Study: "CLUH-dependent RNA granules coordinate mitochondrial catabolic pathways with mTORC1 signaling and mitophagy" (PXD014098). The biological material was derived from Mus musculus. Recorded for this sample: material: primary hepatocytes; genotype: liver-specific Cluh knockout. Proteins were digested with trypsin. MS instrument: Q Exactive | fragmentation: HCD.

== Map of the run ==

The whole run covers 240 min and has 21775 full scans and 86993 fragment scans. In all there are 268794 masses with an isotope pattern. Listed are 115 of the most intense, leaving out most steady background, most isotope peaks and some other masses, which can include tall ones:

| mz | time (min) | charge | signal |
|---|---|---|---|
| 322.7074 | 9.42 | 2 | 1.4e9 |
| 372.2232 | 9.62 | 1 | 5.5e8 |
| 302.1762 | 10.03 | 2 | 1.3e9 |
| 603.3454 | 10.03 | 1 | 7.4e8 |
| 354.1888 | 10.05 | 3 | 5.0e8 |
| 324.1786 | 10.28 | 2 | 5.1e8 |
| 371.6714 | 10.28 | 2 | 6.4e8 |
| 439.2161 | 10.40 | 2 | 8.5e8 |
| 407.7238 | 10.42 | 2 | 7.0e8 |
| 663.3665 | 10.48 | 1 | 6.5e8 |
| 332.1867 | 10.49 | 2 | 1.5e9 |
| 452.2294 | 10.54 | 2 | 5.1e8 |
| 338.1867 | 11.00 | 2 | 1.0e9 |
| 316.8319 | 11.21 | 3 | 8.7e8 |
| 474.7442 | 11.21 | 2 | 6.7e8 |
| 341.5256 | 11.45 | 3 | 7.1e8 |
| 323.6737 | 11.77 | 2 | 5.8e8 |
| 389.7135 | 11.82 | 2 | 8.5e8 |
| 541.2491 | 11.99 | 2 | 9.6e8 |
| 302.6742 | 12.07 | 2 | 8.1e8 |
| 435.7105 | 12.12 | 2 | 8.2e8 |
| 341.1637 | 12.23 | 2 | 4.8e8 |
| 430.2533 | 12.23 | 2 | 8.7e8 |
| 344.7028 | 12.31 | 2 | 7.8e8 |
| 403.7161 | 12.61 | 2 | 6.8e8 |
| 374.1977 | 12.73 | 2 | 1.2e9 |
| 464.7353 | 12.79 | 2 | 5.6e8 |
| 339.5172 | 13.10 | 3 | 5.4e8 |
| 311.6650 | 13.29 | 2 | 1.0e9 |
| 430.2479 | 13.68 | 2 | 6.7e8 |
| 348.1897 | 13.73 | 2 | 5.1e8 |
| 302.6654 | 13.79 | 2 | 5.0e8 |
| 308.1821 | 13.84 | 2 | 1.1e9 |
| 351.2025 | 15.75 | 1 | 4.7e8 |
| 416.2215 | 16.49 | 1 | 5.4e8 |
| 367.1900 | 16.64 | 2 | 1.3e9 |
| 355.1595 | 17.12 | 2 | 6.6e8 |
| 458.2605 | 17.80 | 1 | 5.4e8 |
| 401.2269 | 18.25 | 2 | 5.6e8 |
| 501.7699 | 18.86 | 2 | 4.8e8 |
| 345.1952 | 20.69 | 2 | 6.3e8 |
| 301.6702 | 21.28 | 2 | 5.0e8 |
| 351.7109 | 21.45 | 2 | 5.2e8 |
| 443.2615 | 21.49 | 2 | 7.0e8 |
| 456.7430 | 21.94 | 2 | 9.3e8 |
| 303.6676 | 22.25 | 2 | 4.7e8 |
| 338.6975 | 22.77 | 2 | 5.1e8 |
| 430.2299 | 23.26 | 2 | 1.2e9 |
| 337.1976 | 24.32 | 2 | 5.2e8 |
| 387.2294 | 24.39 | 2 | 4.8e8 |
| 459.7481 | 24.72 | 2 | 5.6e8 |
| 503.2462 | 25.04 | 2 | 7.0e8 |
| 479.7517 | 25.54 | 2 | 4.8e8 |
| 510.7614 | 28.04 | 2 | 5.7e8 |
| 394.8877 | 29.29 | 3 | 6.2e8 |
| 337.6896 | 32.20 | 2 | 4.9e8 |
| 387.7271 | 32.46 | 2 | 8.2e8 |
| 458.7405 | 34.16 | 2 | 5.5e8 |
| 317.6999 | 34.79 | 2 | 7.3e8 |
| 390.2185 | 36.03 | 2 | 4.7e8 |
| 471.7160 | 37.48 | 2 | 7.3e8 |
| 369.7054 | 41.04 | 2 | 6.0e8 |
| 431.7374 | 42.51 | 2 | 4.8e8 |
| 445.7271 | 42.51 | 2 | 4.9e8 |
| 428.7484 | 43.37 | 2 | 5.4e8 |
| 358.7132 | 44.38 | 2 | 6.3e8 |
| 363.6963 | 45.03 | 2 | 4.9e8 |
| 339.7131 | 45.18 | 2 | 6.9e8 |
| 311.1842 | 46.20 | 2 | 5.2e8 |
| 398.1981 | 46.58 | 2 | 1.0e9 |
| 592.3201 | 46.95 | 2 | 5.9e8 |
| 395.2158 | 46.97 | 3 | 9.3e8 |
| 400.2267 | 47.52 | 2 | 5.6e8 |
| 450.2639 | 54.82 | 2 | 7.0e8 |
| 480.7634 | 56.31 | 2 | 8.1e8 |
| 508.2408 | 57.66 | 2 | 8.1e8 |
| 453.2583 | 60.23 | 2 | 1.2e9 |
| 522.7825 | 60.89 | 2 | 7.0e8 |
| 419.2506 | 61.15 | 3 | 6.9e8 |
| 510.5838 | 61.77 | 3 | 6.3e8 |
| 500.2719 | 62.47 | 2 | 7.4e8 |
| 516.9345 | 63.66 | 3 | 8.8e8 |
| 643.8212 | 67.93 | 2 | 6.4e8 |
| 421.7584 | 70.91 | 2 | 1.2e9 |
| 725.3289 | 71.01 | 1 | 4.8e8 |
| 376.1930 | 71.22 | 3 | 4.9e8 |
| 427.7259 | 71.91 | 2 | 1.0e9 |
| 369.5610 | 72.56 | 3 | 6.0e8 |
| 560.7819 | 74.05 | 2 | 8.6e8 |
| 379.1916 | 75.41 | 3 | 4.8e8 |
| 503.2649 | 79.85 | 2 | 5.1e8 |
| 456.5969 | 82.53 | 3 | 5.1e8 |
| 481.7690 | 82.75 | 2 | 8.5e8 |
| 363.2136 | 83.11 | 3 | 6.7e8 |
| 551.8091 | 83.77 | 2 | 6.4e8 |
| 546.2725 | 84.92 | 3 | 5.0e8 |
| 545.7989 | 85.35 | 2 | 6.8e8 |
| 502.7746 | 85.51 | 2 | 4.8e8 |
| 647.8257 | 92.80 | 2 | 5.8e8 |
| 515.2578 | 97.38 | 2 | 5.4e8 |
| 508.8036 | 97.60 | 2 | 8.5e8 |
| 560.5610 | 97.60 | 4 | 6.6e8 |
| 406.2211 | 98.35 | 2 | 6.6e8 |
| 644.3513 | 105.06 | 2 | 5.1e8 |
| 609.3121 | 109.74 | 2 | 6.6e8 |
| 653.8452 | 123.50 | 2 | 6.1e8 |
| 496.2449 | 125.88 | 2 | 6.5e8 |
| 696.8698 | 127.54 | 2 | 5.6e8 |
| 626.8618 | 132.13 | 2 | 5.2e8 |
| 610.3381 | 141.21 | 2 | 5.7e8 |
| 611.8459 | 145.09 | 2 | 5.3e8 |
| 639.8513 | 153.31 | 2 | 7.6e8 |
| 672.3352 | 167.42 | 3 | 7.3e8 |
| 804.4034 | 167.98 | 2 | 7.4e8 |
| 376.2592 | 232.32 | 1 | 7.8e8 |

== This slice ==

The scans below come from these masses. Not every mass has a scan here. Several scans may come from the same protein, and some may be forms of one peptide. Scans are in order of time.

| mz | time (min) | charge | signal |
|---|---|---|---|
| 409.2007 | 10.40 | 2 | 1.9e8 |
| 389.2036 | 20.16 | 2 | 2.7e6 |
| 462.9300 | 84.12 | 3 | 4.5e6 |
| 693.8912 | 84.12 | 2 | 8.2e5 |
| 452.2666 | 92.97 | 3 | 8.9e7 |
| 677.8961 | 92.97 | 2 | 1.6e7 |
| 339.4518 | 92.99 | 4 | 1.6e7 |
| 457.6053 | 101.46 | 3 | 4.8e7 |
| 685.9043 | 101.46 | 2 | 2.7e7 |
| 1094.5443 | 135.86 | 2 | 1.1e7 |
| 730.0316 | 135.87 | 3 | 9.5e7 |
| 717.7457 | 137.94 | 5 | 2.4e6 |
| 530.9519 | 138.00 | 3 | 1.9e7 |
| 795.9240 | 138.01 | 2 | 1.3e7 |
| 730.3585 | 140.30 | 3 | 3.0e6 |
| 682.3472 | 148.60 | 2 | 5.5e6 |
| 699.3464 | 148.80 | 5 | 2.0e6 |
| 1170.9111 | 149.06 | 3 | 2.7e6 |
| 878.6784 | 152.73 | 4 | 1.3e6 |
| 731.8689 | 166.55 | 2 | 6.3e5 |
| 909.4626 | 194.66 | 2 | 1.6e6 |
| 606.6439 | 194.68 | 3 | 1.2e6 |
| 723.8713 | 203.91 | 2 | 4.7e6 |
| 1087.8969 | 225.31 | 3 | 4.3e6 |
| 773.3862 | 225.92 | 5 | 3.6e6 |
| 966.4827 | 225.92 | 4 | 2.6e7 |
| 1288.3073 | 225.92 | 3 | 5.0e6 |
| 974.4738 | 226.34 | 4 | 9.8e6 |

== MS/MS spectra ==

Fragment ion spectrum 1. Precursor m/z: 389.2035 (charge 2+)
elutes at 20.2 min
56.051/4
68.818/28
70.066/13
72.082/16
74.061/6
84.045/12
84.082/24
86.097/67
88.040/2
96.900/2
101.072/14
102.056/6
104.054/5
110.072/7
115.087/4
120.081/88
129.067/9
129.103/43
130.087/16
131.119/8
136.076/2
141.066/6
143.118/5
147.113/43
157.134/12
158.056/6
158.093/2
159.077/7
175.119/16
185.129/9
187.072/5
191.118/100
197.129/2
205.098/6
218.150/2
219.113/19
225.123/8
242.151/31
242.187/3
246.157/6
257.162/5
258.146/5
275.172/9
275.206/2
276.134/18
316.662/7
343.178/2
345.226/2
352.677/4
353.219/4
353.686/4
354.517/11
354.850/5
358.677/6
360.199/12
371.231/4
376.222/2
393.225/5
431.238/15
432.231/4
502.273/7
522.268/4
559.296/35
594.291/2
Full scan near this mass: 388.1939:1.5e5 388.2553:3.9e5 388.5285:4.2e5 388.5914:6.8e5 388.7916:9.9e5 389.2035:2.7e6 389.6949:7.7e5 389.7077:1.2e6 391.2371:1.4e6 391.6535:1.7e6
Assignment: AFGAAGQR 0.99
From: Methylmalonate-semialdehyde/malonate-semialdehyde dehydrogenase [acylating], mitochondrial (Aldh6a1, Q9EQ20)
Peak annotations: a2 at 191.12, imm(F) at 120.08, y6 at 559.30, b2 at 219.11, b3 at 276.13, y1 at 175.12, y4 at 431.24, imm(Q) at 101.07, y3 at 360.20, imm(Q-NH3) at 84.05, y5 at 502.27, y7 2+ at 353.69, y1-NH3 at 158.09

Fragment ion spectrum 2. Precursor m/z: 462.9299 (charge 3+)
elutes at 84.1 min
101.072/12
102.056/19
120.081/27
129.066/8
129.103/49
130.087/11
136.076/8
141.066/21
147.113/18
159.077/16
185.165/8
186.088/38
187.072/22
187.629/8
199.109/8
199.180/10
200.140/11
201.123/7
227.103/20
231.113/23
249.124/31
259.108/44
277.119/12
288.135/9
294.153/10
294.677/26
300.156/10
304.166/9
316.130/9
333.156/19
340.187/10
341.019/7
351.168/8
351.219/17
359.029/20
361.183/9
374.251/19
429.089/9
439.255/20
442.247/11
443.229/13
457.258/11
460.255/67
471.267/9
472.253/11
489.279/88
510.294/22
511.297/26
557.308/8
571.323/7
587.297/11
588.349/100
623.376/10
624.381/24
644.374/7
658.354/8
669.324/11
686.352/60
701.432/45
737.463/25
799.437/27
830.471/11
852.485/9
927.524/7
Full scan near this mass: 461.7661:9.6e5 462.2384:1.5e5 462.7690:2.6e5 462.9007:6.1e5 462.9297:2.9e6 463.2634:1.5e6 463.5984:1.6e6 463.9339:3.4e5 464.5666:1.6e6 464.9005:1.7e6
Assignment: KW(diox)LPELVDRAK 0.90
From: Methylmalonate-semialdehyde/malonate-semialdehyde dehydrogenase [acylating], mitochondrial (Aldh6a1, Q9EQ20)
Peak annotations: y5 at 588.35, y4 at 489.28, b3 at 460.26, b5 at 686.35, y1-H2O at 129.10, y6 at 701.43, b6 at 799.44, y5 2+ at 294.68, internal-PE at 227.10, internal-PELV at 439.26, y3 at 374.25, imm(E) at 102.06, y1 at 147.11, y6 2+ at 351.22, b3-NH3 at 443.23, y7 at 830.47, y1-NH3 at 130.09, b3-H2O at 442.25, p-NH3 3+ at 457.26, y2-H2O at 200.14, y4-NH3 at 472.25, b5-NH3 at 669.32, internal-LPE at 340.19, y4-H2O at 471.27, b4 at 557.31, a5 at 658.35, y3 2+ at 187.63, internal-PE-CO at 199.11, y2-NH3 at 201.12, y5-NH3 at 571.32, y8 at 927.52

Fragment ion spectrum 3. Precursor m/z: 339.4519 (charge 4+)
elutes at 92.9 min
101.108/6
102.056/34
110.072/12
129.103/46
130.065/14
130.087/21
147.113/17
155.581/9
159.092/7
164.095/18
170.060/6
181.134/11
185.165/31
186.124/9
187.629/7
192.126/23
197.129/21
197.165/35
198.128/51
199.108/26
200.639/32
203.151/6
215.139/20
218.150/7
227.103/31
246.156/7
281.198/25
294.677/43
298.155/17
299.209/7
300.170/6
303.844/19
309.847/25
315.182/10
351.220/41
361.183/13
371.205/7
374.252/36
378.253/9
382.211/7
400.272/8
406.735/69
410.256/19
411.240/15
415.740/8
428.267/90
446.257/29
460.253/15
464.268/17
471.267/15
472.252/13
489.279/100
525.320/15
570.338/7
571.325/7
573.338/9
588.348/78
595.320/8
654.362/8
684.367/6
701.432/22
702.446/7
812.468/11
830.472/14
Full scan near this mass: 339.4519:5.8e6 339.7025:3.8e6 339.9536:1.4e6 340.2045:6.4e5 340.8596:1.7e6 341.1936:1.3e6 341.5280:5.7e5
Against scan 2, this peptide measures about 31.99 Da lighter. The peaks in common include that scan's y3, y3 2+, y4, y5, y5 2+, y6, y6 2+ and y7. Moved by the same mass: that scan's b3 to 428.27, b4 to 525.32, b5 to 654.36.
Assignment: KWLPELVDRAK 0.99
From: Methylmalonate-semialdehyde/malonate-semialdehyde dehydrogenase [acylating], mitochondrial (Aldh6a1, Q9EQ20)
Peak annotations: y4 at 489.28, b3 at 428.27, y5 at 588.35, y7-H2O 2+ at 406.74, y1-H2O at 129.10, y5 2+ at 294.68, y6 2+ at 351.22, y3 at 374.25, imm(E) at 102.06, internal-PE at 227.10, internal-PE-CO at 199.11, y8 3+ at 309.85, y6 at 701.43, y1-NH3 at 130.09, b3-H2O at 410.26, y1 at 147.11, b2-NH3 at 298.16, y8 2+ at 464.27, b3-NH3 at 411.24, y4-H2O at 471.27, b4 at 525.32, y7 at 830.47, y4-NH3 at 472.25, y7-H2O at 812.47, b2 at 315.18, a3 at 400.27, y7 2+ at 415.74, b5 at 654.36, y5-H2O at 570.34, y5-NH3 at 571.33, y3 2+ at 187.63, imm(W) at 159.09, internal-VDR at 371.21, y2 at 218.15, a1 at 101.11, internal-WL at 300.17

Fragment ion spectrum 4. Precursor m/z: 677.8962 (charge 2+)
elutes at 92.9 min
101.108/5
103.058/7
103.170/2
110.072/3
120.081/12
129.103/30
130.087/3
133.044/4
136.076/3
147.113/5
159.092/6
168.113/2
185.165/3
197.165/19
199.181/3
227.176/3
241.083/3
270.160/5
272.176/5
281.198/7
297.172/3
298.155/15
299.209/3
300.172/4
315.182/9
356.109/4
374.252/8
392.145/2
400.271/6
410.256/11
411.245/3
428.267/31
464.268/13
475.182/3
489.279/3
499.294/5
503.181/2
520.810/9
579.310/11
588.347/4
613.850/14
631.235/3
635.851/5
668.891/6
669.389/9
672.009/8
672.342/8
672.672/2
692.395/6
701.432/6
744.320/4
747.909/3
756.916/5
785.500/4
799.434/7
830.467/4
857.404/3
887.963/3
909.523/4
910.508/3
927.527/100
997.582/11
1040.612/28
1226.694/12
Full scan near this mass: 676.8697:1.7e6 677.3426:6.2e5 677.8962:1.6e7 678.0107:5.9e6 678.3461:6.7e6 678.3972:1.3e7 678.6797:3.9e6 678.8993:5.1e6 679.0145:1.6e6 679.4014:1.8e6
Same neutral mass as scan 3, at another charge and at about the same time. Shared peaks include that scan's b2, b3, y1, y3, y4, y5, y6 and y8 2+.
Assignment: KWLPELVDRAK 0.99
From: Methylmalonate-semialdehyde/malonate-semialdehyde dehydrogenase [acylating], mitochondrial (Aldh6a1, Q9EQ20)
Peak annotations: y8 at 927.53, b3 at 428.27, y1-H2O at 129.10, y9 at 1040.61, b2-NH3 at 298.16, y10 2+ at 613.85, y8 2+ at 464.27, y10 at 1226.69, b3-H2O at 410.26, p-NH3 2+ at 669.39, y9 2+ at 520.81, b2 at 315.18, y3 at 374.25, imm(W) at 159.09, a3 at 400.27, p-H2O 2+ at 668.89, y6 at 701.43, internal-WL-CO at 272.18, a1 at 101.11, y1 at 147.11, y5 at 588.35, internal-WL at 300.17, y8-H2O at 909.52, b3-NH3 at 411.25, y8-NH3 at 910.51, y1-NH3 at 130.09, y4 at 489.28, b2-H2O at 297.17

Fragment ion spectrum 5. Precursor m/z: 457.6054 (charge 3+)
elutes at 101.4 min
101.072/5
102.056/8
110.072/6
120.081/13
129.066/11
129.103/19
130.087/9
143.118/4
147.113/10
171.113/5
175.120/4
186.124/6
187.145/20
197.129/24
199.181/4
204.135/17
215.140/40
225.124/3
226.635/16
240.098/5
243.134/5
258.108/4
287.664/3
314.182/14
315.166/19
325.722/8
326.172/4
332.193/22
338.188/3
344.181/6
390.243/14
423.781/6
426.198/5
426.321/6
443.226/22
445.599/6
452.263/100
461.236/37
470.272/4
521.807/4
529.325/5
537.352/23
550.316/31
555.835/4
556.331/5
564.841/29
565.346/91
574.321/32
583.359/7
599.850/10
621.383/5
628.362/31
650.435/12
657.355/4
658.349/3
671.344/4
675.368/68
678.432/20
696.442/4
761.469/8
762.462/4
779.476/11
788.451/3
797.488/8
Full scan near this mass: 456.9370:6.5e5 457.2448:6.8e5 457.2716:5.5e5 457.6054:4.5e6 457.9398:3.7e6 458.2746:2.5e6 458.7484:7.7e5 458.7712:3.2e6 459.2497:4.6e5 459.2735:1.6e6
Assignment: EIARLITLEQGK 0.99
From: Methylmalonate-semialdehyde/malonate-semialdehyde dehydrogenase [acylating], mitochondrial (Aldh6a1, Q9EQ20)
Peak annotations: b4-H2O at 452.26, b5-H2O at 565.35, y6 at 675.37, a2 at 215.14, y4 at 461.24, y5 at 574.32, y10 2+ at 564.84, y4-H2O at 443.23, y3 at 332.19, b6-H2O at 678.43, y1-H2O at 129.10, y3-NH3 at 315.17, y2 at 204.14, b4-H2O 2+ at 226.64, b7-H2O 2+ at 390.24, y3-H2O at 314.18, b7-H2O at 779.48, y1 at 147.11, y1-NH3 at 130.09, a1 at 102.06, b7 at 797.49, b5 at 583.36, y2-H2O at 186.12, internal-TLE at 344.18, imm(Q) at 101.07, b2 at 243.13, y11 2+ at 621.38, internal-EQ-H2O at 240.10, y9 2+ at 529.33, y10-NH3 2+ at 556.33, y6-H2O at 657.36, internal-TLE-H2O at 326.17, b6 at 696.44, y10-H2O 2+ at 555.84, b4 at 470.27, internal-EQ at 258.11, b2-H2O at 225.12, y5 2+ at 287.66, y6 2+ at 338.19, y7 at 788.45

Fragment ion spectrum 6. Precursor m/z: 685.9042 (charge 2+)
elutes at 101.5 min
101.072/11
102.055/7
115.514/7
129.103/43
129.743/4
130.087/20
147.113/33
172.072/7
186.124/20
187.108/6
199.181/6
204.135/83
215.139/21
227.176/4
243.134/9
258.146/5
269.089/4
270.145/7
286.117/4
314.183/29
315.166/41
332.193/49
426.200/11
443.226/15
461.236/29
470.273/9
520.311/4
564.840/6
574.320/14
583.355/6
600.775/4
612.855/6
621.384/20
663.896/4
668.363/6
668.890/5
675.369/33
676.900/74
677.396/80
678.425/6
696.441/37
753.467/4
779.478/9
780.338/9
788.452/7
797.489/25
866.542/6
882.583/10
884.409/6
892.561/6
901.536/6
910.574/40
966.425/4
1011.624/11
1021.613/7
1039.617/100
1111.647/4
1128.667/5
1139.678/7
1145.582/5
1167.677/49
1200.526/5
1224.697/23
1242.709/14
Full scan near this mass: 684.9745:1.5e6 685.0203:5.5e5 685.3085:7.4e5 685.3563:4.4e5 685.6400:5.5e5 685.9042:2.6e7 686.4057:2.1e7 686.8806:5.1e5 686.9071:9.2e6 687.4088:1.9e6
The same neutral mass as scan 5, at another charge and at about the same time. Shared peaks include that scan's y2, y3, y4, y5, y6, y7, y10 2+ and y11 2+.
Assignment: EIARLITLEQGK 0.99
From: Methylmalonate-semialdehyde/malonate-semialdehyde dehydrogenase [acylating], mitochondrial (Aldh6a1, Q9EQ20)
Peak annotations: b9 at 1039.62, y2 at 204.14, p-NH3 2+ at 677.40, p-H2O 2+ at 676.90, y3 at 332.19, b10 at 1167.68, y1-H2O at 129.10, y3-NH3 at 315.17, b8 at 910.57, b6 at 696.44, y1 at 147.11, y6 at 675.37, y3-H2O at 314.18, y4 at 461.24, b7 at 797.49, b11 at 1224.70, a2 at 215.14, y1-NH3 at 130.09, y2-H2O at 186.12, y11 2+ at 621.38, y4-H2O at 443.23, y5 at 574.32, a9 at 1011.62, imm(Q) at 101.07, a8 at 882.58, b4 at 470.27, b7-H2O at 779.48, b2 at 243.13, y7 at 788.45, a10 at 1139.68, b9-H2O at 1021.61, a1 at 102.06, y2-NH3 at 187.11, b5 at 583.36, y8 at 901.54, b6-H2O at 678.43, y10 2+ at 564.84, b11 2+ at 612.86, b8-H2O at 892.56, internal-LI-CO at 199.18, y10 at 1128.67, y10-NH3 at 1111.65, b9 2+ at 520.31, internal-LI at 227.18

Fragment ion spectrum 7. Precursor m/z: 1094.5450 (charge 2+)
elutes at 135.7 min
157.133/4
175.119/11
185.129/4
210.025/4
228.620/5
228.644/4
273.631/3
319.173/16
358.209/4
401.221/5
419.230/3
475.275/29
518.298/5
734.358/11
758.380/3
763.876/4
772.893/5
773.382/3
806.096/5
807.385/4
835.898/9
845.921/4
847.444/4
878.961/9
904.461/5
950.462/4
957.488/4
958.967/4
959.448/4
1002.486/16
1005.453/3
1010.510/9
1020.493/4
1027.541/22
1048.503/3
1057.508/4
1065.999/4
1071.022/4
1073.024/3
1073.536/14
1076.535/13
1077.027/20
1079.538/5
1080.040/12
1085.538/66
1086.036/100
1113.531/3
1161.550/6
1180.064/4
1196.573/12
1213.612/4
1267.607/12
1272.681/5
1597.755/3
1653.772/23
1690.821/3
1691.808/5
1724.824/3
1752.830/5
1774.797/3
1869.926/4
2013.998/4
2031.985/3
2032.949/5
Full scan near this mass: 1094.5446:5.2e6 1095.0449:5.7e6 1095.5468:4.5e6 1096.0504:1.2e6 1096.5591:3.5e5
Assignment: AISFVGSNQAGEYIFERGSR 0.99
From: Methylmalonate-semialdehyde/malonate-semialdehyde dehydrogenase [acylating], mitochondrial (Aldh6a1, Q9EQ20)
Peak annotations: p-NH3 2+ at 1086.04, p-H2O 2+ at 1085.54, y4 at 475.28, y15-NH3 at 1653.77, y8 at 1027.54, y3 at 319.17, y18 2+ at 1002.49, y10-NH3 at 1196.57, y11-NH3 at 1267.61, y6-NH3 at 734.36, y1 at 175.12, y15 2+ at 835.90, y8-NH3 at 1010.51, b12 at 1161.55, y16-NH3 at 1752.83, b4-H2O at 401.22, b5 at 518.30, b9 at 904.46, y14 2+ at 807.39, y13 2+ at 763.88, b2 at 185.13, b17 at 1869.93, y10 at 1213.61, y17-NH3 2+ at 950.46, b10-H2O at 957.49, b19 at 2014.00, y17 2+ at 958.97, a2 at 157.13, y7-NH3 at 847.44, b8-H2O at 758.38, b4 at 419.23

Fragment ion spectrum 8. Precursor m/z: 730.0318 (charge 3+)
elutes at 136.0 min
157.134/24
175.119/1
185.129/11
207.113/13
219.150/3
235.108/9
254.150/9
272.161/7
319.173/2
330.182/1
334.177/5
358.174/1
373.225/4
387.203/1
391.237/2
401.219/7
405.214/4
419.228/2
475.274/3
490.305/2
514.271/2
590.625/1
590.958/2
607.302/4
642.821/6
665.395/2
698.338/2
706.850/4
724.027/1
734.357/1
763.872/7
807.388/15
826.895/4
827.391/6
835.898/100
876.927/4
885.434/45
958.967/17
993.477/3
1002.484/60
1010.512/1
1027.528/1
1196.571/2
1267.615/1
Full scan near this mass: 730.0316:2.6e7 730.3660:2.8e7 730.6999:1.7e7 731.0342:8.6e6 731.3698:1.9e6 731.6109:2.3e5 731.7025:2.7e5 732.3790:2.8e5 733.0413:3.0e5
Same neutral mass as scan 7, in a different charge state and at about the same time. The peaks in common include scan 7's y3, y4, y8, y13 2+, y14 2+, y15 2+, y17 2+ and y18 2+.
Assignment: AISFVGSNQAGEYIFERGSR 0.99
From: Methylmalonate-semialdehyde/malonate-semialdehyde dehydrogenase [acylating], mitochondrial (Aldh6a1, Q9EQ20)
Peak annotations: y15 2+ at 835.90, y18 2+ at 1002.48, y16 2+ at 885.43, a2 at 157.13, y17 2+ at 958.97, y14 2+ at 807.39, internal-SF-CO at 207.11, b2 at 185.13, internal-SF at 235.11, b3-H2O at 254.15, b3 at 272.16, y13 2+ at 763.87, b4-H2O at 401.22, y11 2+ at 642.82, y15-NH3 2+ at 827.39, internal-SFV at 334.18, y10 2+ at 607.30, y12 2+ at 706.85, y16-NH3 2+ at 876.93, y15-H2O 2+ at 826.90, y18-H2O 2+ at 993.48, y4 at 475.27, b4 at 419.23, y8 2+ at 514.27, y10-NH3 at 1196.57, a4 at 391.24, y3 at 319.17, y12-NH3 2+ at 698.34, y1 at 175.12, y6-NH3 at 734.36, y8 at 1027.53, y8-NH3 at 1010.51, internal-VGSN at 358.17, y11-NH3 at 1267.62, p-H2O 3+ at 724.03

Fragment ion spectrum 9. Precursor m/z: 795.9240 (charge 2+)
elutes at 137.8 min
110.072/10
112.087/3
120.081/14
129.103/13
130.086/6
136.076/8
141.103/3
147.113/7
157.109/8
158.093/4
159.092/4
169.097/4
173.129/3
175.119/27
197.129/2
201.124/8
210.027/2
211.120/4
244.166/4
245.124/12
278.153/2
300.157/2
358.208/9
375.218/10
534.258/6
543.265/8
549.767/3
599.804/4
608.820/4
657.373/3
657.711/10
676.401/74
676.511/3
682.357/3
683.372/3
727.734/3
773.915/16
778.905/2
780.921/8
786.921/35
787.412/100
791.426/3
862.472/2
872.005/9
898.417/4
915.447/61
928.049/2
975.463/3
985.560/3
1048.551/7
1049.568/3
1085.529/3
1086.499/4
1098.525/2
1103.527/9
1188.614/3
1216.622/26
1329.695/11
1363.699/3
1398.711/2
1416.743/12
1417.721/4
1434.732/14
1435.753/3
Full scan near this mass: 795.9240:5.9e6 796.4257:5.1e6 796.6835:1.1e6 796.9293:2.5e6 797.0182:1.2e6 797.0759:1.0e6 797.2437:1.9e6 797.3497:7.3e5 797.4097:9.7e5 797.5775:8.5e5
Assignment: RAFPAWADTSILSR 0.99
From: Methylmalonate-semialdehyde/malonate-semialdehyde dehydrogenase [acylating], mitochondrial (Aldh6a1, Q9EQ20)
Peak annotations: p-NH3 2+ at 787.41, y6 at 676.40, b8 at 915.45, p-H2O 2+ at 786.92, y1 at 175.12, b11 at 1216.62, y13 at 1434.73, imm(F) at 120.08, b13 at 1416.74, y2-NH3 at 245.12, b12 at 1329.70, b3 at 375.22, y3-NH3 at 358.21, b10 at 1103.53, internal-SI at 201.12, y1-H2O at 157.11, b10-H2O 2+ at 543.27, y9 at 1048.55, imm(W) at 159.09, b2-NH3 at 211.12, b11 2+ at 608.82, b8-NH3 at 898.42, b11-H2O 2+ at 599.80, internal-PA at 169.10, y1-NH3 at 158.09, b10-NH3 at 1086.50, y13-NH3 at 1417.72, y12 at 1363.70, imm(R-NH3) at 112.09, a11 at 1188.61, internal-SI-CO at 173.13, internal-PA-CO at 141.10, y7 at 791.43, b10-H2O at 1085.53, y12 2+ at 682.36, b13-H2O at 1398.71, y8 at 862.47

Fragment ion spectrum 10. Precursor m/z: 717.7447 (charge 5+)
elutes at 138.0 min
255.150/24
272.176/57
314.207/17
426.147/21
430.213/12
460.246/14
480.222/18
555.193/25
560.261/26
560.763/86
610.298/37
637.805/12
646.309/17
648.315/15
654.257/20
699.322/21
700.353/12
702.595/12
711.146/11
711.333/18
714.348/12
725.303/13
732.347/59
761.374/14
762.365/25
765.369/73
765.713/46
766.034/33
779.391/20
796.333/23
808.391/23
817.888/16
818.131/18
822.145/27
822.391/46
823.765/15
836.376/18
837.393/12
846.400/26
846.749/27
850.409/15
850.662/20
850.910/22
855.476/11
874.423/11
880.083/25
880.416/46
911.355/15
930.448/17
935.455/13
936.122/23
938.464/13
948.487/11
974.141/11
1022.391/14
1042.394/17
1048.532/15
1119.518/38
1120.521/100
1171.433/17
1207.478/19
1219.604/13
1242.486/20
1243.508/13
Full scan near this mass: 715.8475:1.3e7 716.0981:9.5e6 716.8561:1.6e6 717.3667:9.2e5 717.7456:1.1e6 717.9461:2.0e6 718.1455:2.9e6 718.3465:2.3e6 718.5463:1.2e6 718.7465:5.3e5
Assignment: unassigned

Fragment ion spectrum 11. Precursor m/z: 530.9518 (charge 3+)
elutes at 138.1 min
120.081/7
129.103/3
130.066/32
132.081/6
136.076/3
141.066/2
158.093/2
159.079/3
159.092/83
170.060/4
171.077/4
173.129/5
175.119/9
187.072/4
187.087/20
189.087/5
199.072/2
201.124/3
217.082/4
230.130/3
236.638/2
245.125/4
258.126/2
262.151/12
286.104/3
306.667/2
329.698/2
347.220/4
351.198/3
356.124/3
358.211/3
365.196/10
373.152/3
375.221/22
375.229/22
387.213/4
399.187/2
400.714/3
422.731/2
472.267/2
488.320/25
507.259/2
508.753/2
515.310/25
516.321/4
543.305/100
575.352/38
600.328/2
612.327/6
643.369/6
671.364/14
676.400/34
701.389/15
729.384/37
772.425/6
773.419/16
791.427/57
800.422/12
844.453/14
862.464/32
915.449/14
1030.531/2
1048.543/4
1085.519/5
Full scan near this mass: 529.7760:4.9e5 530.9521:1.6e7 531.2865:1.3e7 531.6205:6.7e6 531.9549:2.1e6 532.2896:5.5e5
Same neutral mass as scan 9, at another charge and at about the same time. Shared peaks include that scan's b8, y1, y6, y7, y8 and y9.
Assignment: RAFPAWADTSILSR 0.99
From: Methylmalonate-semialdehyde/malonate-semialdehyde dehydrogenase [acylating], mitochondrial (Aldh6a1, Q9EQ20)
Peak annotations: b5 at 543.31, imm(W) at 159.09, y7 at 791.43, y5 at 575.35, b6 at 729.38, y6 at 676.40, y8 at 862.46, a5 at 515.31, y4 at 488.32, y7-H2O at 773.42, a6 at 701.39, y8-H2O at 844.45, b8 at 915.45, y2 at 262.15, b7 at 800.42, b6 2+ at 365.20, y1 at 175.12, imm(F) at 120.08, a7 at 772.43, internal-SI-CO at 173.13, b10-H2O at 1085.52, internal-TS at 189.09, y9 at 1048.54, internal-DT at 217.08, a3 at 347.22, y7-H2O 2+ at 387.21, y2-NH3 at 245.13, internal-AD at 187.07, internal-TS-H2O at 171.08, b7 2+ at 400.71, internal-WAD at 373.15, internal-AD-CO at 159.08, y3-NH3 at 358.21, internal-AW-CO at 230.13, internal-SI at 201.12, y8-H2O 2+ at 422.73, y1-NH3 at 158.09, internal-AW at 258.13, b4 at 472.27, b4 2+ at 236.64, y9-H2O at 1030.53, b9 2+ at 508.75, internal-DT-H2O at 199.07, y6-H2O 2+ at 329.70

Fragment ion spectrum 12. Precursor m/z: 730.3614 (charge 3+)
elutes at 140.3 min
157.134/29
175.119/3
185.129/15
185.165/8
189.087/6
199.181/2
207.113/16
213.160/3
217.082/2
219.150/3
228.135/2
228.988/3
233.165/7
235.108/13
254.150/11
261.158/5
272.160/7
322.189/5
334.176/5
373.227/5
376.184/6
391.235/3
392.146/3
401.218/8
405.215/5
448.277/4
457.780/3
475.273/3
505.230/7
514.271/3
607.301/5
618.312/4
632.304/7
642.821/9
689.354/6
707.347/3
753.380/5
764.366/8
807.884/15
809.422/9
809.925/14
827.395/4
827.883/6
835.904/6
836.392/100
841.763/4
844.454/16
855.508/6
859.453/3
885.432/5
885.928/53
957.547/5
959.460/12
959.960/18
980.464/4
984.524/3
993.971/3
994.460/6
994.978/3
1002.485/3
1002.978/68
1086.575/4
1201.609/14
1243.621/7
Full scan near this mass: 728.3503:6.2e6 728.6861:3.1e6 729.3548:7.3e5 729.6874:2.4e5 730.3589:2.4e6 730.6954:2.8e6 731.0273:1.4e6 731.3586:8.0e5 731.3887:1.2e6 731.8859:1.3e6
Relative to scan 7, the neutral mass is about 0.99 Da heavier. The peaks in common include scan 7's b2, y1 and y4. Moved by the same mass, divided by the ion's charge: that scan's y13 2+ to 764.37, y14 2+ to 807.88, y15 2+ to 836.39, y17 2+ to 959.46, y18 2+ to 1002.98.
Assignment: AISFVGSNQ(deam)AGEYIFERGSR 0.90; else AISFVGSN(deam)QAGEYIFERGSR 0.10
Localization is not certain.
From: Methylmalonate-semialdehyde/malonate-semialdehyde dehydrogenase [acylating], mitochondrial (Aldh6a1, Q9EQ20)
Peak annotations, assuming the first: y15 2+ at 836.39, y18 2+ at 1002.98, y16 2+ at 885.93, a2 at 157.13, y17 2+ isotope at 959.96, internal-SF-CO at 207.11, b2 at 185.13, y14 2+ at 807.88, internal-SF at 235.11, y17 2+ at 959.46, b3-H2O at 254.15, y11 2+ at 642.82, b4-H2O at 401.22, y13 2+ at 764.37, internal-IF-CO at 233.17, b3 at 272.16, y15-NH3 2+ at 827.88, y18-NH3 2+ at 994.46, internal-IF at 261.16, internal-SFV at 334.18, y10 2+ at 607.30, y1 at 175.12, y18-H2O 2+ at 993.97, y4 at 475.27, y12 2+ at 707.35, y8 2+ at 514.27

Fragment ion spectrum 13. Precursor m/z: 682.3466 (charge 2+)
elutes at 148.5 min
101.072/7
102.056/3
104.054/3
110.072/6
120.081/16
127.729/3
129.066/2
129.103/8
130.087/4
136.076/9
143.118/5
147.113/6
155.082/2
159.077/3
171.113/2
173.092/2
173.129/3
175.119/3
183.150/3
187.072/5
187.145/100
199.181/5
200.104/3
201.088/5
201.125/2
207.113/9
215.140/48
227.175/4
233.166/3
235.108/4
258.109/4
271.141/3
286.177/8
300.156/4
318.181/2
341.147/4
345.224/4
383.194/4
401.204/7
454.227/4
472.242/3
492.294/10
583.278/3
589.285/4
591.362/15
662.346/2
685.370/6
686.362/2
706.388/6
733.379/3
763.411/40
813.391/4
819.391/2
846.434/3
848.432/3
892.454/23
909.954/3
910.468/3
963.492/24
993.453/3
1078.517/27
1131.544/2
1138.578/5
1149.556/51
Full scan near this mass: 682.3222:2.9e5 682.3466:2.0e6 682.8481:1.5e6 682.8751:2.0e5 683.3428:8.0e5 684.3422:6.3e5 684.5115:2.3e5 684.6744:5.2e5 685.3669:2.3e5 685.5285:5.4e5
Assignment: TLADAEGDVFRGL 0.99
From: Methylmalonate-semialdehyde/malonate-semialdehyde dehydrogenase [acylating], mitochondrial (Aldh6a1, Q9EQ20)
Peak annotations: a2 at 187.15, y11 at 1149.56, b2 at 215.14, y7 at 763.41, y10 at 1078.52, y9 at 963.49, y8 at 892.45, imm(F) at 120.08, y5 at 591.36, y4 at 492.29, b3 at 286.18, b4 at 401.20, y6 at 706.39, internal-AE at 201.09, internal-AD at 187.07, internal-ADA at 258.11, y3 at 345.22, internal-LAD at 300.16, b5-H2O at 454.23, b4-H2O at 383.19, imm(E) at 102.06, b5 at 472.24, b6-H2O at 583.28, internal-AD-CO at 159.08, y11-H2O at 1131.54, internal-AE-CO at 173.09, y2-H2O at 171.11

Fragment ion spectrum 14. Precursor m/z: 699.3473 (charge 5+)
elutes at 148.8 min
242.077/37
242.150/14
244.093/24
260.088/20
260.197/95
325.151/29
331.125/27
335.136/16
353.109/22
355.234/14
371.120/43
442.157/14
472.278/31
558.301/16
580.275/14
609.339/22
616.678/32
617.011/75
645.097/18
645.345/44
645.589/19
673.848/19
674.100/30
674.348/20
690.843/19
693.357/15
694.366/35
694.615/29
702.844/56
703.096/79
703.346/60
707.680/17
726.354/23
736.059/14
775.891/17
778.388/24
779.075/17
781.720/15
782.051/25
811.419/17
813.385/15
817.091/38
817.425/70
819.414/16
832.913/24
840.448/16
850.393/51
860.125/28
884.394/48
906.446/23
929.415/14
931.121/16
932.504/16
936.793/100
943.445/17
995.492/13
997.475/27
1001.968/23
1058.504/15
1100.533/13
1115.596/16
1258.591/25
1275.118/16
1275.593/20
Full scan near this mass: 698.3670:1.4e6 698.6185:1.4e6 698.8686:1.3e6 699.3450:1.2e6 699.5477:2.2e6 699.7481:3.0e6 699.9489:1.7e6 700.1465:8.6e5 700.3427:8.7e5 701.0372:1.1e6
Assignment: LLQDSGAPD(-h2o)GTLNIIHGQHDAVNFIC(cam)DHPDIK 0.15; else LLQD(-h2o)SGAPDGTLNIIHGQHDAVNFIC(cam)DHPDIK 0.15; else another sequence or form 0.70
Localization is not certain.
From: Methylmalonate-semialdehyde/malonate-semialdehyde dehydrogenase [acylating], mitochondrial (Aldh6a1, Q9EQ20), if the peptide is right
Peak annotations, assuming the first: y25 3+ at 936.79, y2 at 260.20, y7 at 884.39, internal-DSG-H2O at 242.08, y4 at 472.28, internal-QDS at 331.13, y8 at 997.48, y10 at 1258.59, y20 3+ isotope at 782.05, y17 2+ at 1001.97, y5 at 609.34, internal-DSG at 260.09, y21 3+ at 819.41, y18 2+ at 1058.50, y20 3+ at 781.72, internal-PD(-h2o)GTLN at 580.28, b3 at 355.23

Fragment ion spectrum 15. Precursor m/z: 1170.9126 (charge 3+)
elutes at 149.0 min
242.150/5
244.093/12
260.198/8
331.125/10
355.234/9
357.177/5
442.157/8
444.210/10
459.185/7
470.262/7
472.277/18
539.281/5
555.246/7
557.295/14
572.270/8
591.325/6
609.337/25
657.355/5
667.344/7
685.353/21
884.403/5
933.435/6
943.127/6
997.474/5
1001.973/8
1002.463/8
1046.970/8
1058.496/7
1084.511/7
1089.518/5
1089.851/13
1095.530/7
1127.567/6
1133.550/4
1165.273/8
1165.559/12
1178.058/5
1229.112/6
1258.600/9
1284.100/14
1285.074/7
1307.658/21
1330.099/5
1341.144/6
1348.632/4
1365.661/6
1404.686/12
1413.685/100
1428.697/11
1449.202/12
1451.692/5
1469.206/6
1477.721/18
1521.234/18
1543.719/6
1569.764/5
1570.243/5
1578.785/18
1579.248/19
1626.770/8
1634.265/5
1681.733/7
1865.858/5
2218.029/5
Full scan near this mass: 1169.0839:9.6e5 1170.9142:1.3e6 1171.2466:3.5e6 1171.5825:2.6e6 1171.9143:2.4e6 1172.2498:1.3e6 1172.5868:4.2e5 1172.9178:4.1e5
Assignment: LLQDSGAPDGTLNIIHGQHDAVNFIC(cam)DHPDIK 0.99
From: Methylmalonate-semialdehyde/malonate-semialdehyde dehydrogenase [acylating], mitochondrial (Aldh6a1, Q9EQ20)
Peak annotations: y25 2+ at 1413.69, y5 at 609.34, y23 2+ at 1307.66, b7 at 685.35, y27 2+ at 1477.72, y28 2+ at 1521.23, y4 at 472.28, b5 at 557.30, internal-QD at 244.09, y26 2+ at 1449.20, y25-H2O 2+ at 1404.69, y12 at 1428.70, internal-QDS at 331.13, internal-LQDS at 444.21, y10 at 1258.60, b3 at 355.23, y17 2+ at 1001.97, y2 at 260.20, b7-H2O at 667.34, y18 2+ at 1058.50, b4 at 470.26, y16 2+ at 933.44, y5-H2O at 591.33, y27-NH3 2+ at 1469.21, y13 at 1543.72, y16 at 1865.86, y29-H2O 2+ at 1569.76, b27 2+ at 1451.69, internal-LQD at 357.18, y7 at 884.40, y8 at 997.47, a7 at 657.36, y29-NH3 2+ at 1570.24, y30-NH3 2+ at 1634.27, internal-LQ at 242.15, b5-H2O at 539.28

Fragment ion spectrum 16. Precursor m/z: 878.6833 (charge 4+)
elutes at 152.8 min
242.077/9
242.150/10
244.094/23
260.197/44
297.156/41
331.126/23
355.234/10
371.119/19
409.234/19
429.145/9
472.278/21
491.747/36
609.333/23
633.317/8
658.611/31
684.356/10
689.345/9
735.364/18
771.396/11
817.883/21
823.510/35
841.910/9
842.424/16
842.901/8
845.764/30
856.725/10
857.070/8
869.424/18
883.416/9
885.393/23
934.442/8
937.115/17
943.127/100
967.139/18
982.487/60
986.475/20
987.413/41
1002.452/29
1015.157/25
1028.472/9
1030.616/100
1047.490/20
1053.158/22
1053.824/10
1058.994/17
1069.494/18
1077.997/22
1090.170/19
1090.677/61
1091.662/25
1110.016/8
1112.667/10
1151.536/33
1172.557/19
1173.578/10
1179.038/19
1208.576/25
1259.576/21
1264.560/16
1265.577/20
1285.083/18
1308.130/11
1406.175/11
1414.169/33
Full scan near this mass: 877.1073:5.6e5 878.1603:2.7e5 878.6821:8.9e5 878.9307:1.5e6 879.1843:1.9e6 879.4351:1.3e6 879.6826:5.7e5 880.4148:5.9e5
Compared with scan 15, the neutral mass is about 0.99 Da heavier. The peaks in common include scan 15's b3, y2, y4 and y5. Shifted by that mass, divided by the ion's charge: that scan's y10 to 1259.58, y17 2+ to 1002.45, y18 2+ to 1058.99, y23 2+ to 1308.13, y25 2+ to 1414.17.
Assignment: LLQDSGAPDGTLNIIHGQHDAVN(deam)FIC(cam)DHPDIK 0.75; else LLQDSGAPDGTLNIIHGQ(deam)HDAVNFIC(cam)DHPDIK 0.05; else another sequence or form 0.20
Localization is not certain.
From: Methylmalonate-semialdehyde/malonate-semialdehyde dehydrogenase [acylating], mitochondrial (Aldh6a1, Q9EQ20)
Peak annotations, assuming the first: y25 3+ at 943.13, y2 at 260.20, b12-NH3 at 1151.54, y25 2+ at 1414.17, y17 2+ at 1002.45, y5 at 609.33, internal-QDS at 331.13, y29 3+ at 1053.16, y10 at 1259.58, y4 at 472.28, b13-NH3 at 1265.58, y20 2+ at 1172.56, y18 2+ at 1058.99, y23 2+ at 1308.13, b3 at 355.23

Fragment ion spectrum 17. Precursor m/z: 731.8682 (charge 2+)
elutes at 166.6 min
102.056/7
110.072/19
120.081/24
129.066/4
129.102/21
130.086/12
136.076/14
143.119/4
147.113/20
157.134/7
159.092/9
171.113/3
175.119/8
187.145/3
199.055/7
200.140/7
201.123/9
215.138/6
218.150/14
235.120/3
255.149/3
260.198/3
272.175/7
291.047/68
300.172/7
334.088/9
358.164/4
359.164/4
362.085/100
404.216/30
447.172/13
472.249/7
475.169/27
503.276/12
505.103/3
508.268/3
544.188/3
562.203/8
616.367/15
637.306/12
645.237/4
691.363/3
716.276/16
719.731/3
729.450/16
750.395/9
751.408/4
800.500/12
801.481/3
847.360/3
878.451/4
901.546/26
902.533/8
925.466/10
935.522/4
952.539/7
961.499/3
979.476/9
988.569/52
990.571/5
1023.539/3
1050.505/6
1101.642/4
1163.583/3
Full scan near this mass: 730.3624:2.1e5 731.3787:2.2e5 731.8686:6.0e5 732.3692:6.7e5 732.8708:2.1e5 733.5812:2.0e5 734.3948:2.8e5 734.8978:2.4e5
Assignment: C(pyrocam)M(ox)ALSTAILVGEAK 0.90
From: Methylmalonate-semialdehyde/malonate-semialdehyde dehydrogenase [acylating], mitochondrial (Aldh6a1, Q9EQ20)
Peak annotations: b3 at 362.09, b2 at 291.05, y10 at 988.57, y4 at 404.22, b4 at 475.17, y9 at 901.55, y1-H2O at 129.10, y1 at 147.11, b7-H2O at 716.28, y7 at 729.45, y6 at 616.37, y2 at 218.15, a4 at 447.17, y5 at 503.28, y1-NH3 at 130.09, y8 at 800.50, y2-NH3 at 201.12, a3 at 334.09, b5 at 562.20, imm(E) at 102.06, y2-H2O at 200.14, y11 at 1101.64, b6-H2O at 645.24, b5-H2O at 544.19, b8 at 847.36

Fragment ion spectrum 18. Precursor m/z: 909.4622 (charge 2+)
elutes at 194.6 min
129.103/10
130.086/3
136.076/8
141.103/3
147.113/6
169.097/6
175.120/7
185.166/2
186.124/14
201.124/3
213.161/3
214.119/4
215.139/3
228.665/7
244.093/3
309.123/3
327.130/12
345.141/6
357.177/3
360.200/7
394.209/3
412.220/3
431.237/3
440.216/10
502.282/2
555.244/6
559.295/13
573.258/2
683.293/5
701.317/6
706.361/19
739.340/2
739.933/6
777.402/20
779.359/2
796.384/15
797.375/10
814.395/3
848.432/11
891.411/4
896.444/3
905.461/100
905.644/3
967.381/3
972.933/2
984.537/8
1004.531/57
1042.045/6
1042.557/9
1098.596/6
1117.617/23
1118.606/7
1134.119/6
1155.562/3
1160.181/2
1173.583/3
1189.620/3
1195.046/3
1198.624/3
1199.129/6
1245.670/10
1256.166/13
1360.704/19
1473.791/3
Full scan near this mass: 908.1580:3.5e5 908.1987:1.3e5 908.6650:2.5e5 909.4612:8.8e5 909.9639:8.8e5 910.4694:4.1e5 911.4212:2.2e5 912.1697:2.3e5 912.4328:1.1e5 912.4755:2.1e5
Relative to scan 1, this peptide measures about 1040.52 Da heavier. The peaks in common include scan 1's y1, y3, y4 and y6.
Assignment: ENTLN(deam)QLVGAAFGAAGQR 0.99
From: Methylmalonate-semialdehyde/malonate-semialdehyde dehydrogenase [acylating], mitochondrial (Aldh6a1, Q9EQ20)
Peak annotations: y10 at 905.46, y11 at 1004.53, y12 at 1117.62, y8 at 777.40, y14 at 1360.70, y7 at 706.36, b7-H2O at 796.38, y6 at 559.30, b3-H2O at 327.13, y9 at 848.43, b4-H2O at 440.22, b7-NH3 at 797.38, y13 at 1245.67, y1 at 175.12, y3 at 360.20, b6 at 701.32, b5-H2O at 555.24, b3 at 345.14, b6-H2O at 683.29, b7 at 814.40, internal-LV at 213.16, y15 at 1473.79, y4 at 431.24, internal-TL at 215.14, internal-LN(deam)Q at 357.18, b2 at 244.09, b8-NH3 at 896.44, internal-LV-CO at 185.17, b5 at 573.26

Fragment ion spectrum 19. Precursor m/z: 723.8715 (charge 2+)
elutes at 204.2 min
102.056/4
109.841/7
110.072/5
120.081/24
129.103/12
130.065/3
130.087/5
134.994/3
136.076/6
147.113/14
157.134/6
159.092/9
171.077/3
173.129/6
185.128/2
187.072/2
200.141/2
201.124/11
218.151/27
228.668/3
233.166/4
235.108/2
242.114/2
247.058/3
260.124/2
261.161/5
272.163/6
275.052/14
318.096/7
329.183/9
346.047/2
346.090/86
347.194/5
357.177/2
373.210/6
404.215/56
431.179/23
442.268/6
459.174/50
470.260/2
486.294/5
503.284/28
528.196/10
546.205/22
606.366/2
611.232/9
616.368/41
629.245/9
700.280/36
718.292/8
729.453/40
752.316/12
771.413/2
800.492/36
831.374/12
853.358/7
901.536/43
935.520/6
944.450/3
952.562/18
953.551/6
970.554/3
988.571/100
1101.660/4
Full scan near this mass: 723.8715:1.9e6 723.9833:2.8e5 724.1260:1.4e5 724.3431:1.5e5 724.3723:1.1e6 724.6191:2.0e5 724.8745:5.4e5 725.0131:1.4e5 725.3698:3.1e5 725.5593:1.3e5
Relative to scan 17, the neutral mass is about 15.99 Da lighter. The peaks in common include that scan's y4, y5, y6, y7, y8, y9, y10 and y11. Shifted by that mass: that scan's b2 to 275.05, b3 to 346.09, b4 to 459.17, b5 to 546.21, b8 to 831.37.
Assignment: C(pyrocam)MALSTAILVGEAK 0.75; else another sequence or form 0.25
From: Methylmalonate-semialdehyde/malonate-semialdehyde dehydrogenase [acylating], mitochondrial (Aldh6a1, Q9EQ20), if the peptide is right
Peak annotations: y10 at 988.57, b3 at 346.09, y4 at 404.22, b4 at 459.17, y9 at 901.54, y6 at 616.37, y7 at 729.45, b7-H2O at 700.28, y8 at 800.49, y5 at 503.28, y2 at 218.15, a4 at 431.18, b5 at 546.21, b2 at 275.05, y1 at 147.11, y1-H2O at 129.10, b8 at 831.37, y2-NH3 at 201.12, b5-H2O at 528.20, b6-H2O at 629.25, y3-H2O at 329.18, b7 at 718.29, a3 at 318.10, internal-AL-CO at 157.13, y9-H2O 2+ at 442.27, internal-ALS at 272.16, internal-ALST at 373.21, y3 at 347.19, y1-NH3 at 130.09, imm(E) at 102.06, y11 at 1101.66, a2 at 247.06, y10-H2O at 970.55, internal-GE at 187.07, internal-STA at 260.12, internal-VGEA at 357.18, internal-AL at 185.13, y2-H2O at 200.14, internal-STA-H2O at 242.11

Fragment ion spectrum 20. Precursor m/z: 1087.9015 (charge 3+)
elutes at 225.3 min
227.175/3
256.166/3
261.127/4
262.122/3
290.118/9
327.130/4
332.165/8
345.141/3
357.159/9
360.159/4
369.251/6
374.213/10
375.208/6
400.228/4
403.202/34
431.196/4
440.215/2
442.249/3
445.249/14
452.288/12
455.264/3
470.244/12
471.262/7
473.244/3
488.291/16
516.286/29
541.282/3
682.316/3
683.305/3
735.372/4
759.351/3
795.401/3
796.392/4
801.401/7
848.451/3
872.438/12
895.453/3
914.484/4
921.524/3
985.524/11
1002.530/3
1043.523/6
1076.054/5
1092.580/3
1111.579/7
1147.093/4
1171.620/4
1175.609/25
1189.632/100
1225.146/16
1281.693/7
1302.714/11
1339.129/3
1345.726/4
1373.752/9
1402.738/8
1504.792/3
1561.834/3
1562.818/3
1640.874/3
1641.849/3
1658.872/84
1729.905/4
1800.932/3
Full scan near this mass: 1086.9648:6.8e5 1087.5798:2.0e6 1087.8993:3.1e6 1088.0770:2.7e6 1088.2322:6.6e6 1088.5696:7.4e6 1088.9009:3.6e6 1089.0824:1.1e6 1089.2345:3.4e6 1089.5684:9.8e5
Assignment: ENTLNQLVGAAFGAAGQRC(cam)MALSTAILVGEAK 0.90
From: Methylmalonate-semialdehyde/malonate-semialdehyde dehydrogenase [acylating], mitochondrial (Aldh6a1, Q9EQ20)
Peak annotations: y24 2+ at 1175.61, y25 2+ at 1225.15, y28 2+ at 1402.74, y26 2+ at 1281.69, b11 at 1111.58, y21 2+ at 1076.05, b3-H2O at 327.13, y23 2+ at 1147.09, y27 2+ at 1345.73, b7-NH3 at 796.39, y16-H2O at 1729.91, y20 2+ at 1002.53, b6-H2O at 682.32, b3 at 345.14, b7-H2O at 795.40, b8-NH3 at 895.45, b6-NH3 at 683.31, b4-H2O at 440.22
Another precursor seems to contribute: ILM(ox)AAPGMAIPPFIMNTLEK (2+), giving b2 at 227.18, b3 at 374.21, b4 at 445.25, b5 at 516.29, y6 at 735.37, b8 at 801.40, b9 at 872.44, b10 at 985.52, y9 at 1092.58, y10 at 1189.63, y11 at 1302.71, y12 at 1373.75, y13 at 1504.79, y15 at 1658.87

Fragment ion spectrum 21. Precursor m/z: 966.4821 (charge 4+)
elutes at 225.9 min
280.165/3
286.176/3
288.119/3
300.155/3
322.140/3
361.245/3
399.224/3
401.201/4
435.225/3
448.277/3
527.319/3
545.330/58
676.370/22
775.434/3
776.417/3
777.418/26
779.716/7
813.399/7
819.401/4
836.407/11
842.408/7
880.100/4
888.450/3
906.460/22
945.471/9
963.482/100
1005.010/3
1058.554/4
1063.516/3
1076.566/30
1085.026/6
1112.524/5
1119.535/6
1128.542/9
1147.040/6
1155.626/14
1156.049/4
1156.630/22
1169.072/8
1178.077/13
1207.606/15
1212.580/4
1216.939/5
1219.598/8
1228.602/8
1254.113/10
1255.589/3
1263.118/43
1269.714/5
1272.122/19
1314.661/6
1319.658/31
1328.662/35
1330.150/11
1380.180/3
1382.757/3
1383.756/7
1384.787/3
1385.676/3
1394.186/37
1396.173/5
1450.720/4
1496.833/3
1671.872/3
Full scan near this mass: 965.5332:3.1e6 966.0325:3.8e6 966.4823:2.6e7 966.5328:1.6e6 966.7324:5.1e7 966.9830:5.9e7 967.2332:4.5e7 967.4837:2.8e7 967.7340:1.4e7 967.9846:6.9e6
Assignment: TLADAEGDVFRGLQVVEHAC(cam)SVTSLMLGETMPSITK 0.99
From: Methylmalonate-semialdehyde/malonate-semialdehyde dehydrogenase [acylating], mitochondrial (Aldh6a1, Q9EQ20)
Peak annotations: y9 at 963.48, y5 at 545.33, b24-H2O 2+ at 1263.12, b26 2+ at 1394.19, b25 2+ at 1328.66, b25-H2O 2+ at 1319.66, y10 at 1076.57, y7 at 777.42, y8 at 906.46, y6 at 676.37, b24 2+ at 1272.12, y11 at 1207.61, b22 2+ at 1178.08, b21 2+ at 1128.54, y9-H2O at 945.47, b22-H2O 2+ at 1169.07, b23 2+ at 1228.60, b23-H2O 2+ at 1219.60, b20 2+ at 1085.03, b21-H2O 2+ at 1119.54, y34 3+ at 1216.94, b4 at 401.20, b23 3+ at 819.40, b27 2+ at 1450.72, y10-H2O at 1058.55, y8-H2O at 888.45, b26-NH3 2+ at 1385.68, y3 at 361.25, internal-PSIT at 399.22, b3 at 286.18, b19 2+ at 1005.01, internal-GET at 288.12, b16 at 1671.87, y5-H2O at 527.32, internal-LAD at 300.16, y4 at 448.28

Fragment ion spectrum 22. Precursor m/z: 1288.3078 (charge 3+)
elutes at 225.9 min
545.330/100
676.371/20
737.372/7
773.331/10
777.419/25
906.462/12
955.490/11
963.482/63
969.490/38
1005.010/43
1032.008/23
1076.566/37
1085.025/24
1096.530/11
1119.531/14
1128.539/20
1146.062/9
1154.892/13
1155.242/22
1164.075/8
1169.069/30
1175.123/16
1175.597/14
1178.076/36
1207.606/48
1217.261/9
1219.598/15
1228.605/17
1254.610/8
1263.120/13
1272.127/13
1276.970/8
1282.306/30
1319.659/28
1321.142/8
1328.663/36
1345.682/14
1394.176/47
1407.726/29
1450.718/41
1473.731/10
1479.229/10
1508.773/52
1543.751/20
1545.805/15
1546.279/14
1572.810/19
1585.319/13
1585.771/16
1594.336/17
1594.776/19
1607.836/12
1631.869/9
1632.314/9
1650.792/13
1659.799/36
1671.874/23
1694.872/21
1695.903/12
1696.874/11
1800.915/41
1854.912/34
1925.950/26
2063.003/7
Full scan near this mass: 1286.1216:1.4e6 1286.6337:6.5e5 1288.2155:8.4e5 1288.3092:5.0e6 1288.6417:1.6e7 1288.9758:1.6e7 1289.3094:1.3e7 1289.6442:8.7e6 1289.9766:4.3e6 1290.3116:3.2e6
The same neutral mass as scan 21, at another charge and at about the same time. Recurring here: scan 21's b27 2+, y5, y6, y7, y8, y9, y10 and y11.
Assignment: TLADAEGDVFRGLQVVEHAC(cam)SVTSLMLGETMPSITK 0.99
From: Methylmalonate-semialdehyde/malonate-semialdehyde dehydrogenase [acylating], mitochondrial (Aldh6a1, Q9EQ20)
Peak annotations: y5 at 545.33, y9 at 963.48, y14 at 1508.77, y11 at 1207.61, b26 2+ at 1394.18, b19 2+ at 1005.01, b27 2+ at 1450.72, b17 at 1800.92, b18 2+ at 969.49, y10 at 1076.57, b31 2+ at 1659.80, b22 2+ at 1178.08, b25 2+ at 1328.66, y17 at 1854.91, p-H2O 3+ at 1282.31, b22-H2O 2+ at 1169.07, y13 at 1407.73, b25-H2O 2+ at 1319.66, y18 at 1925.95, y7 at 777.42, b20 2+ at 1085.03, y19 2+ at 1032.01, b16 at 1671.87, y16 at 1694.87, b29 2+ at 1543.75, b21 2+ at 1128.54, y6 at 676.37, b15 at 1572.81, b23 2+ at 1228.61, b30-NH3 2+ at 1585.77, b23-H2O 2+ at 1219.60, y28 2+ at 1545.81, b21-H2O 2+ at 1119.53, b13 at 1345.68, b24 2+ at 1272.13, b31-H2O 2+ at 1650.79, b24-H2O 2+ at 1263.12, y15 at 1607.84, y8 at 906.46, y20 2+ at 1096.53, b14 at 1473.73, b28 2+ at 1479.23, b8 at 773.33, y21 2+ at 1146.06, b14 2+ at 737.37, y19 at 2063.00

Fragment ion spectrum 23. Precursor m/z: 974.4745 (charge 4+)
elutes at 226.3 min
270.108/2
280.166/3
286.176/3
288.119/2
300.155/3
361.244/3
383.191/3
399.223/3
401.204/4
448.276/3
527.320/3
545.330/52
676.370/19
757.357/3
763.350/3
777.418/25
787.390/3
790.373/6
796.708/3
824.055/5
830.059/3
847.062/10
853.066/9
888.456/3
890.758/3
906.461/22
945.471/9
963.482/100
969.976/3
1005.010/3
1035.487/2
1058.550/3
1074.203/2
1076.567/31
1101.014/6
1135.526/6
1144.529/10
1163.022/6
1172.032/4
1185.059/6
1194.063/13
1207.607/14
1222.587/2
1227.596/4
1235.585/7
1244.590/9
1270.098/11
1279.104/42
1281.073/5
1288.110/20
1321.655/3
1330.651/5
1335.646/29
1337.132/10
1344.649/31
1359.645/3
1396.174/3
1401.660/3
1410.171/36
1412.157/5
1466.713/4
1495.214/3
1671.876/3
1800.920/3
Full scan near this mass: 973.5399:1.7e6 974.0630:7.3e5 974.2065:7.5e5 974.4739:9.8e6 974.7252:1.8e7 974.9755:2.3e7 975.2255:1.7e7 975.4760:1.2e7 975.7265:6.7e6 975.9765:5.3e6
Compared with scan 22, the neutral mass is about 31.97 Da heavier. Shared peaks include that scan's b16, b17, y5, y6, y7, y8, y9 and y10. Shifted by that mass, divided by the ion's charge: scan 22's b26 2+ to 1410.17, b27 2+ to 1466.71, b28 2+ to 1495.21.
Assignment: TLADAEGDVFRGLQVVEH(ox)AC(cam)SVTSLM(ox)LGETMPSITK 0.90
From: Methylmalonate-semialdehyde/malonate-semialdehyde dehydrogenase [acylating], mitochondrial (Aldh6a1, Q9EQ20)
Peak annotations: y9 at 963.48, y5 at 545.33, b26 2+ at 1410.17, y10 at 1076.57, y7 at 777.42, y8 at 906.46, y6 at 676.37, y9-H2O at 945.47, y34 3+ at 1227.60, b27 2+ at 1466.71, b4 at 401.20, b26-NH3 2+ at 1401.66, y10-H2O at 1058.55, b3 at 286.18, internal-PSIT at 399.22, y4 at 448.28, y5-H2O at 527.32, b4-H2O at 383.19, b17 at 1800.92, p-H2O 4+ at 969.98, b16 at 1671.88, internal-LAD at 300.16, y3 at 361.24, b28 2+ at 1495.21, internal-GET-H2O at 270.11, internal-GET at 288.12

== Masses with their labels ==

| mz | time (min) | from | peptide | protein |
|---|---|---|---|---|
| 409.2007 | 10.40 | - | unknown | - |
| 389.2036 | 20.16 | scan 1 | AFGAAGQR | Aldh6a1 |
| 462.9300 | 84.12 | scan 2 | KW(diox)LPELVDRAK | Aldh6a1 |
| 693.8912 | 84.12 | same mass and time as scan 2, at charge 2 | KW(diox)LPELVDRAK | Aldh6a1 |
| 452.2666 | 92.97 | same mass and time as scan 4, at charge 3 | KWLPELVDRAK | Aldh6a1 |
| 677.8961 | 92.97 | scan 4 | KWLPELVDRAK | Aldh6a1 |
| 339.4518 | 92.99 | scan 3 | KWLPELVDRAK | Aldh6a1 |
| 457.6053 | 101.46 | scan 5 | EIARLITLEQGK | Aldh6a1 |
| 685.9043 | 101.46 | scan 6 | EIARLITLEQGK | Aldh6a1 |
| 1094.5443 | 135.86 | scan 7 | AISFVGSNQAGEYIFERGSR | Aldh6a1 |
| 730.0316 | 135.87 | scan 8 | AISFVGSNQAGEYIFERGSR | Aldh6a1 |
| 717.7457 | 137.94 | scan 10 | unknown | - |
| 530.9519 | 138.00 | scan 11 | RAFPAWADTSILSR | Aldh6a1 |
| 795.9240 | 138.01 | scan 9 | RAFPAWADTSILSR | Aldh6a1 |
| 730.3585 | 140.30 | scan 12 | AISFVGSNQ(deam)AGEYIFERGSR (site uncertain) | Aldh6a1 |
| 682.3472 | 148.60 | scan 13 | TLADAEGDVFRGL | Aldh6a1 |
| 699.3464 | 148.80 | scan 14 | LLQDSGAPD(-h2o)GTLNIIHGQHDAVNFIC(cam)DHPDIK (only a guess) | Aldh6a1, if the peptide is right |
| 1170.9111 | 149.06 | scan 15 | LLQDSGAPDGTLNIIHGQHDAVNFIC(cam)DHPDIK | Aldh6a1 |
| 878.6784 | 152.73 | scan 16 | LLQDSGAPDGTLNIIHGQHDAVN(deam)FIC(cam)DHPDIK (site uncertain) | Aldh6a1 |
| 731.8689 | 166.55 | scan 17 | C(pyrocam)M(ox)ALSTAILVGEAK | Aldh6a1 |
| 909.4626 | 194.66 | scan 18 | ENTLN(deam)QLVGAAFGAAGQR | Aldh6a1 |
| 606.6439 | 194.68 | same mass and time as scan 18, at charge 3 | ENTLN(deam)QLVGAAFGAAGQR | Aldh6a1 |
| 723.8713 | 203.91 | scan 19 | C(pyrocam)MALSTAILVGEAK (uncertain) | Aldh6a1, if the peptide is right |
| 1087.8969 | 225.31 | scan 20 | ENTLNQLVGAAFGAAGQRC(cam)MALSTAILVGEAK | Aldh6a1 |
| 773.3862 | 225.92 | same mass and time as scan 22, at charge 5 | TLADAEGDVFRGLQVVEHAC(cam)SVTSLMLGETMPSITK | Aldh6a1 |
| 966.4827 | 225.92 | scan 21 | TLADAEGDVFRGLQVVEHAC(cam)SVTSLMLGETMPSITK | Aldh6a1 |
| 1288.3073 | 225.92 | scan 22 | TLADAEGDVFRGLQVVEHAC(cam)SVTSLMLGETMPSITK | Aldh6a1 |
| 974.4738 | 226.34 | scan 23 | TLADAEGDVFRGLQVVEH(ox)AC(cam)SVTSLM(ox)LGETMPSITK | Aldh6a1 |

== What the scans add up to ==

- Scans 1, 2, 3, 4, 5, 6, 7, 8, 9, 11, 12, 13, 15, 16, 17, 18, 20, 21, 22 and 23: 11 peptides of Methylmalonate-semialdehyde/malonate-semialdehyde dehydrogenase [acylating], mitochondrial (Aldh6a1, Q9EQ20). These scans cover residues 88-101, 118-165, 224-275 and 299-341 of its 535 residues. Scans 14 and 19 may belong here too.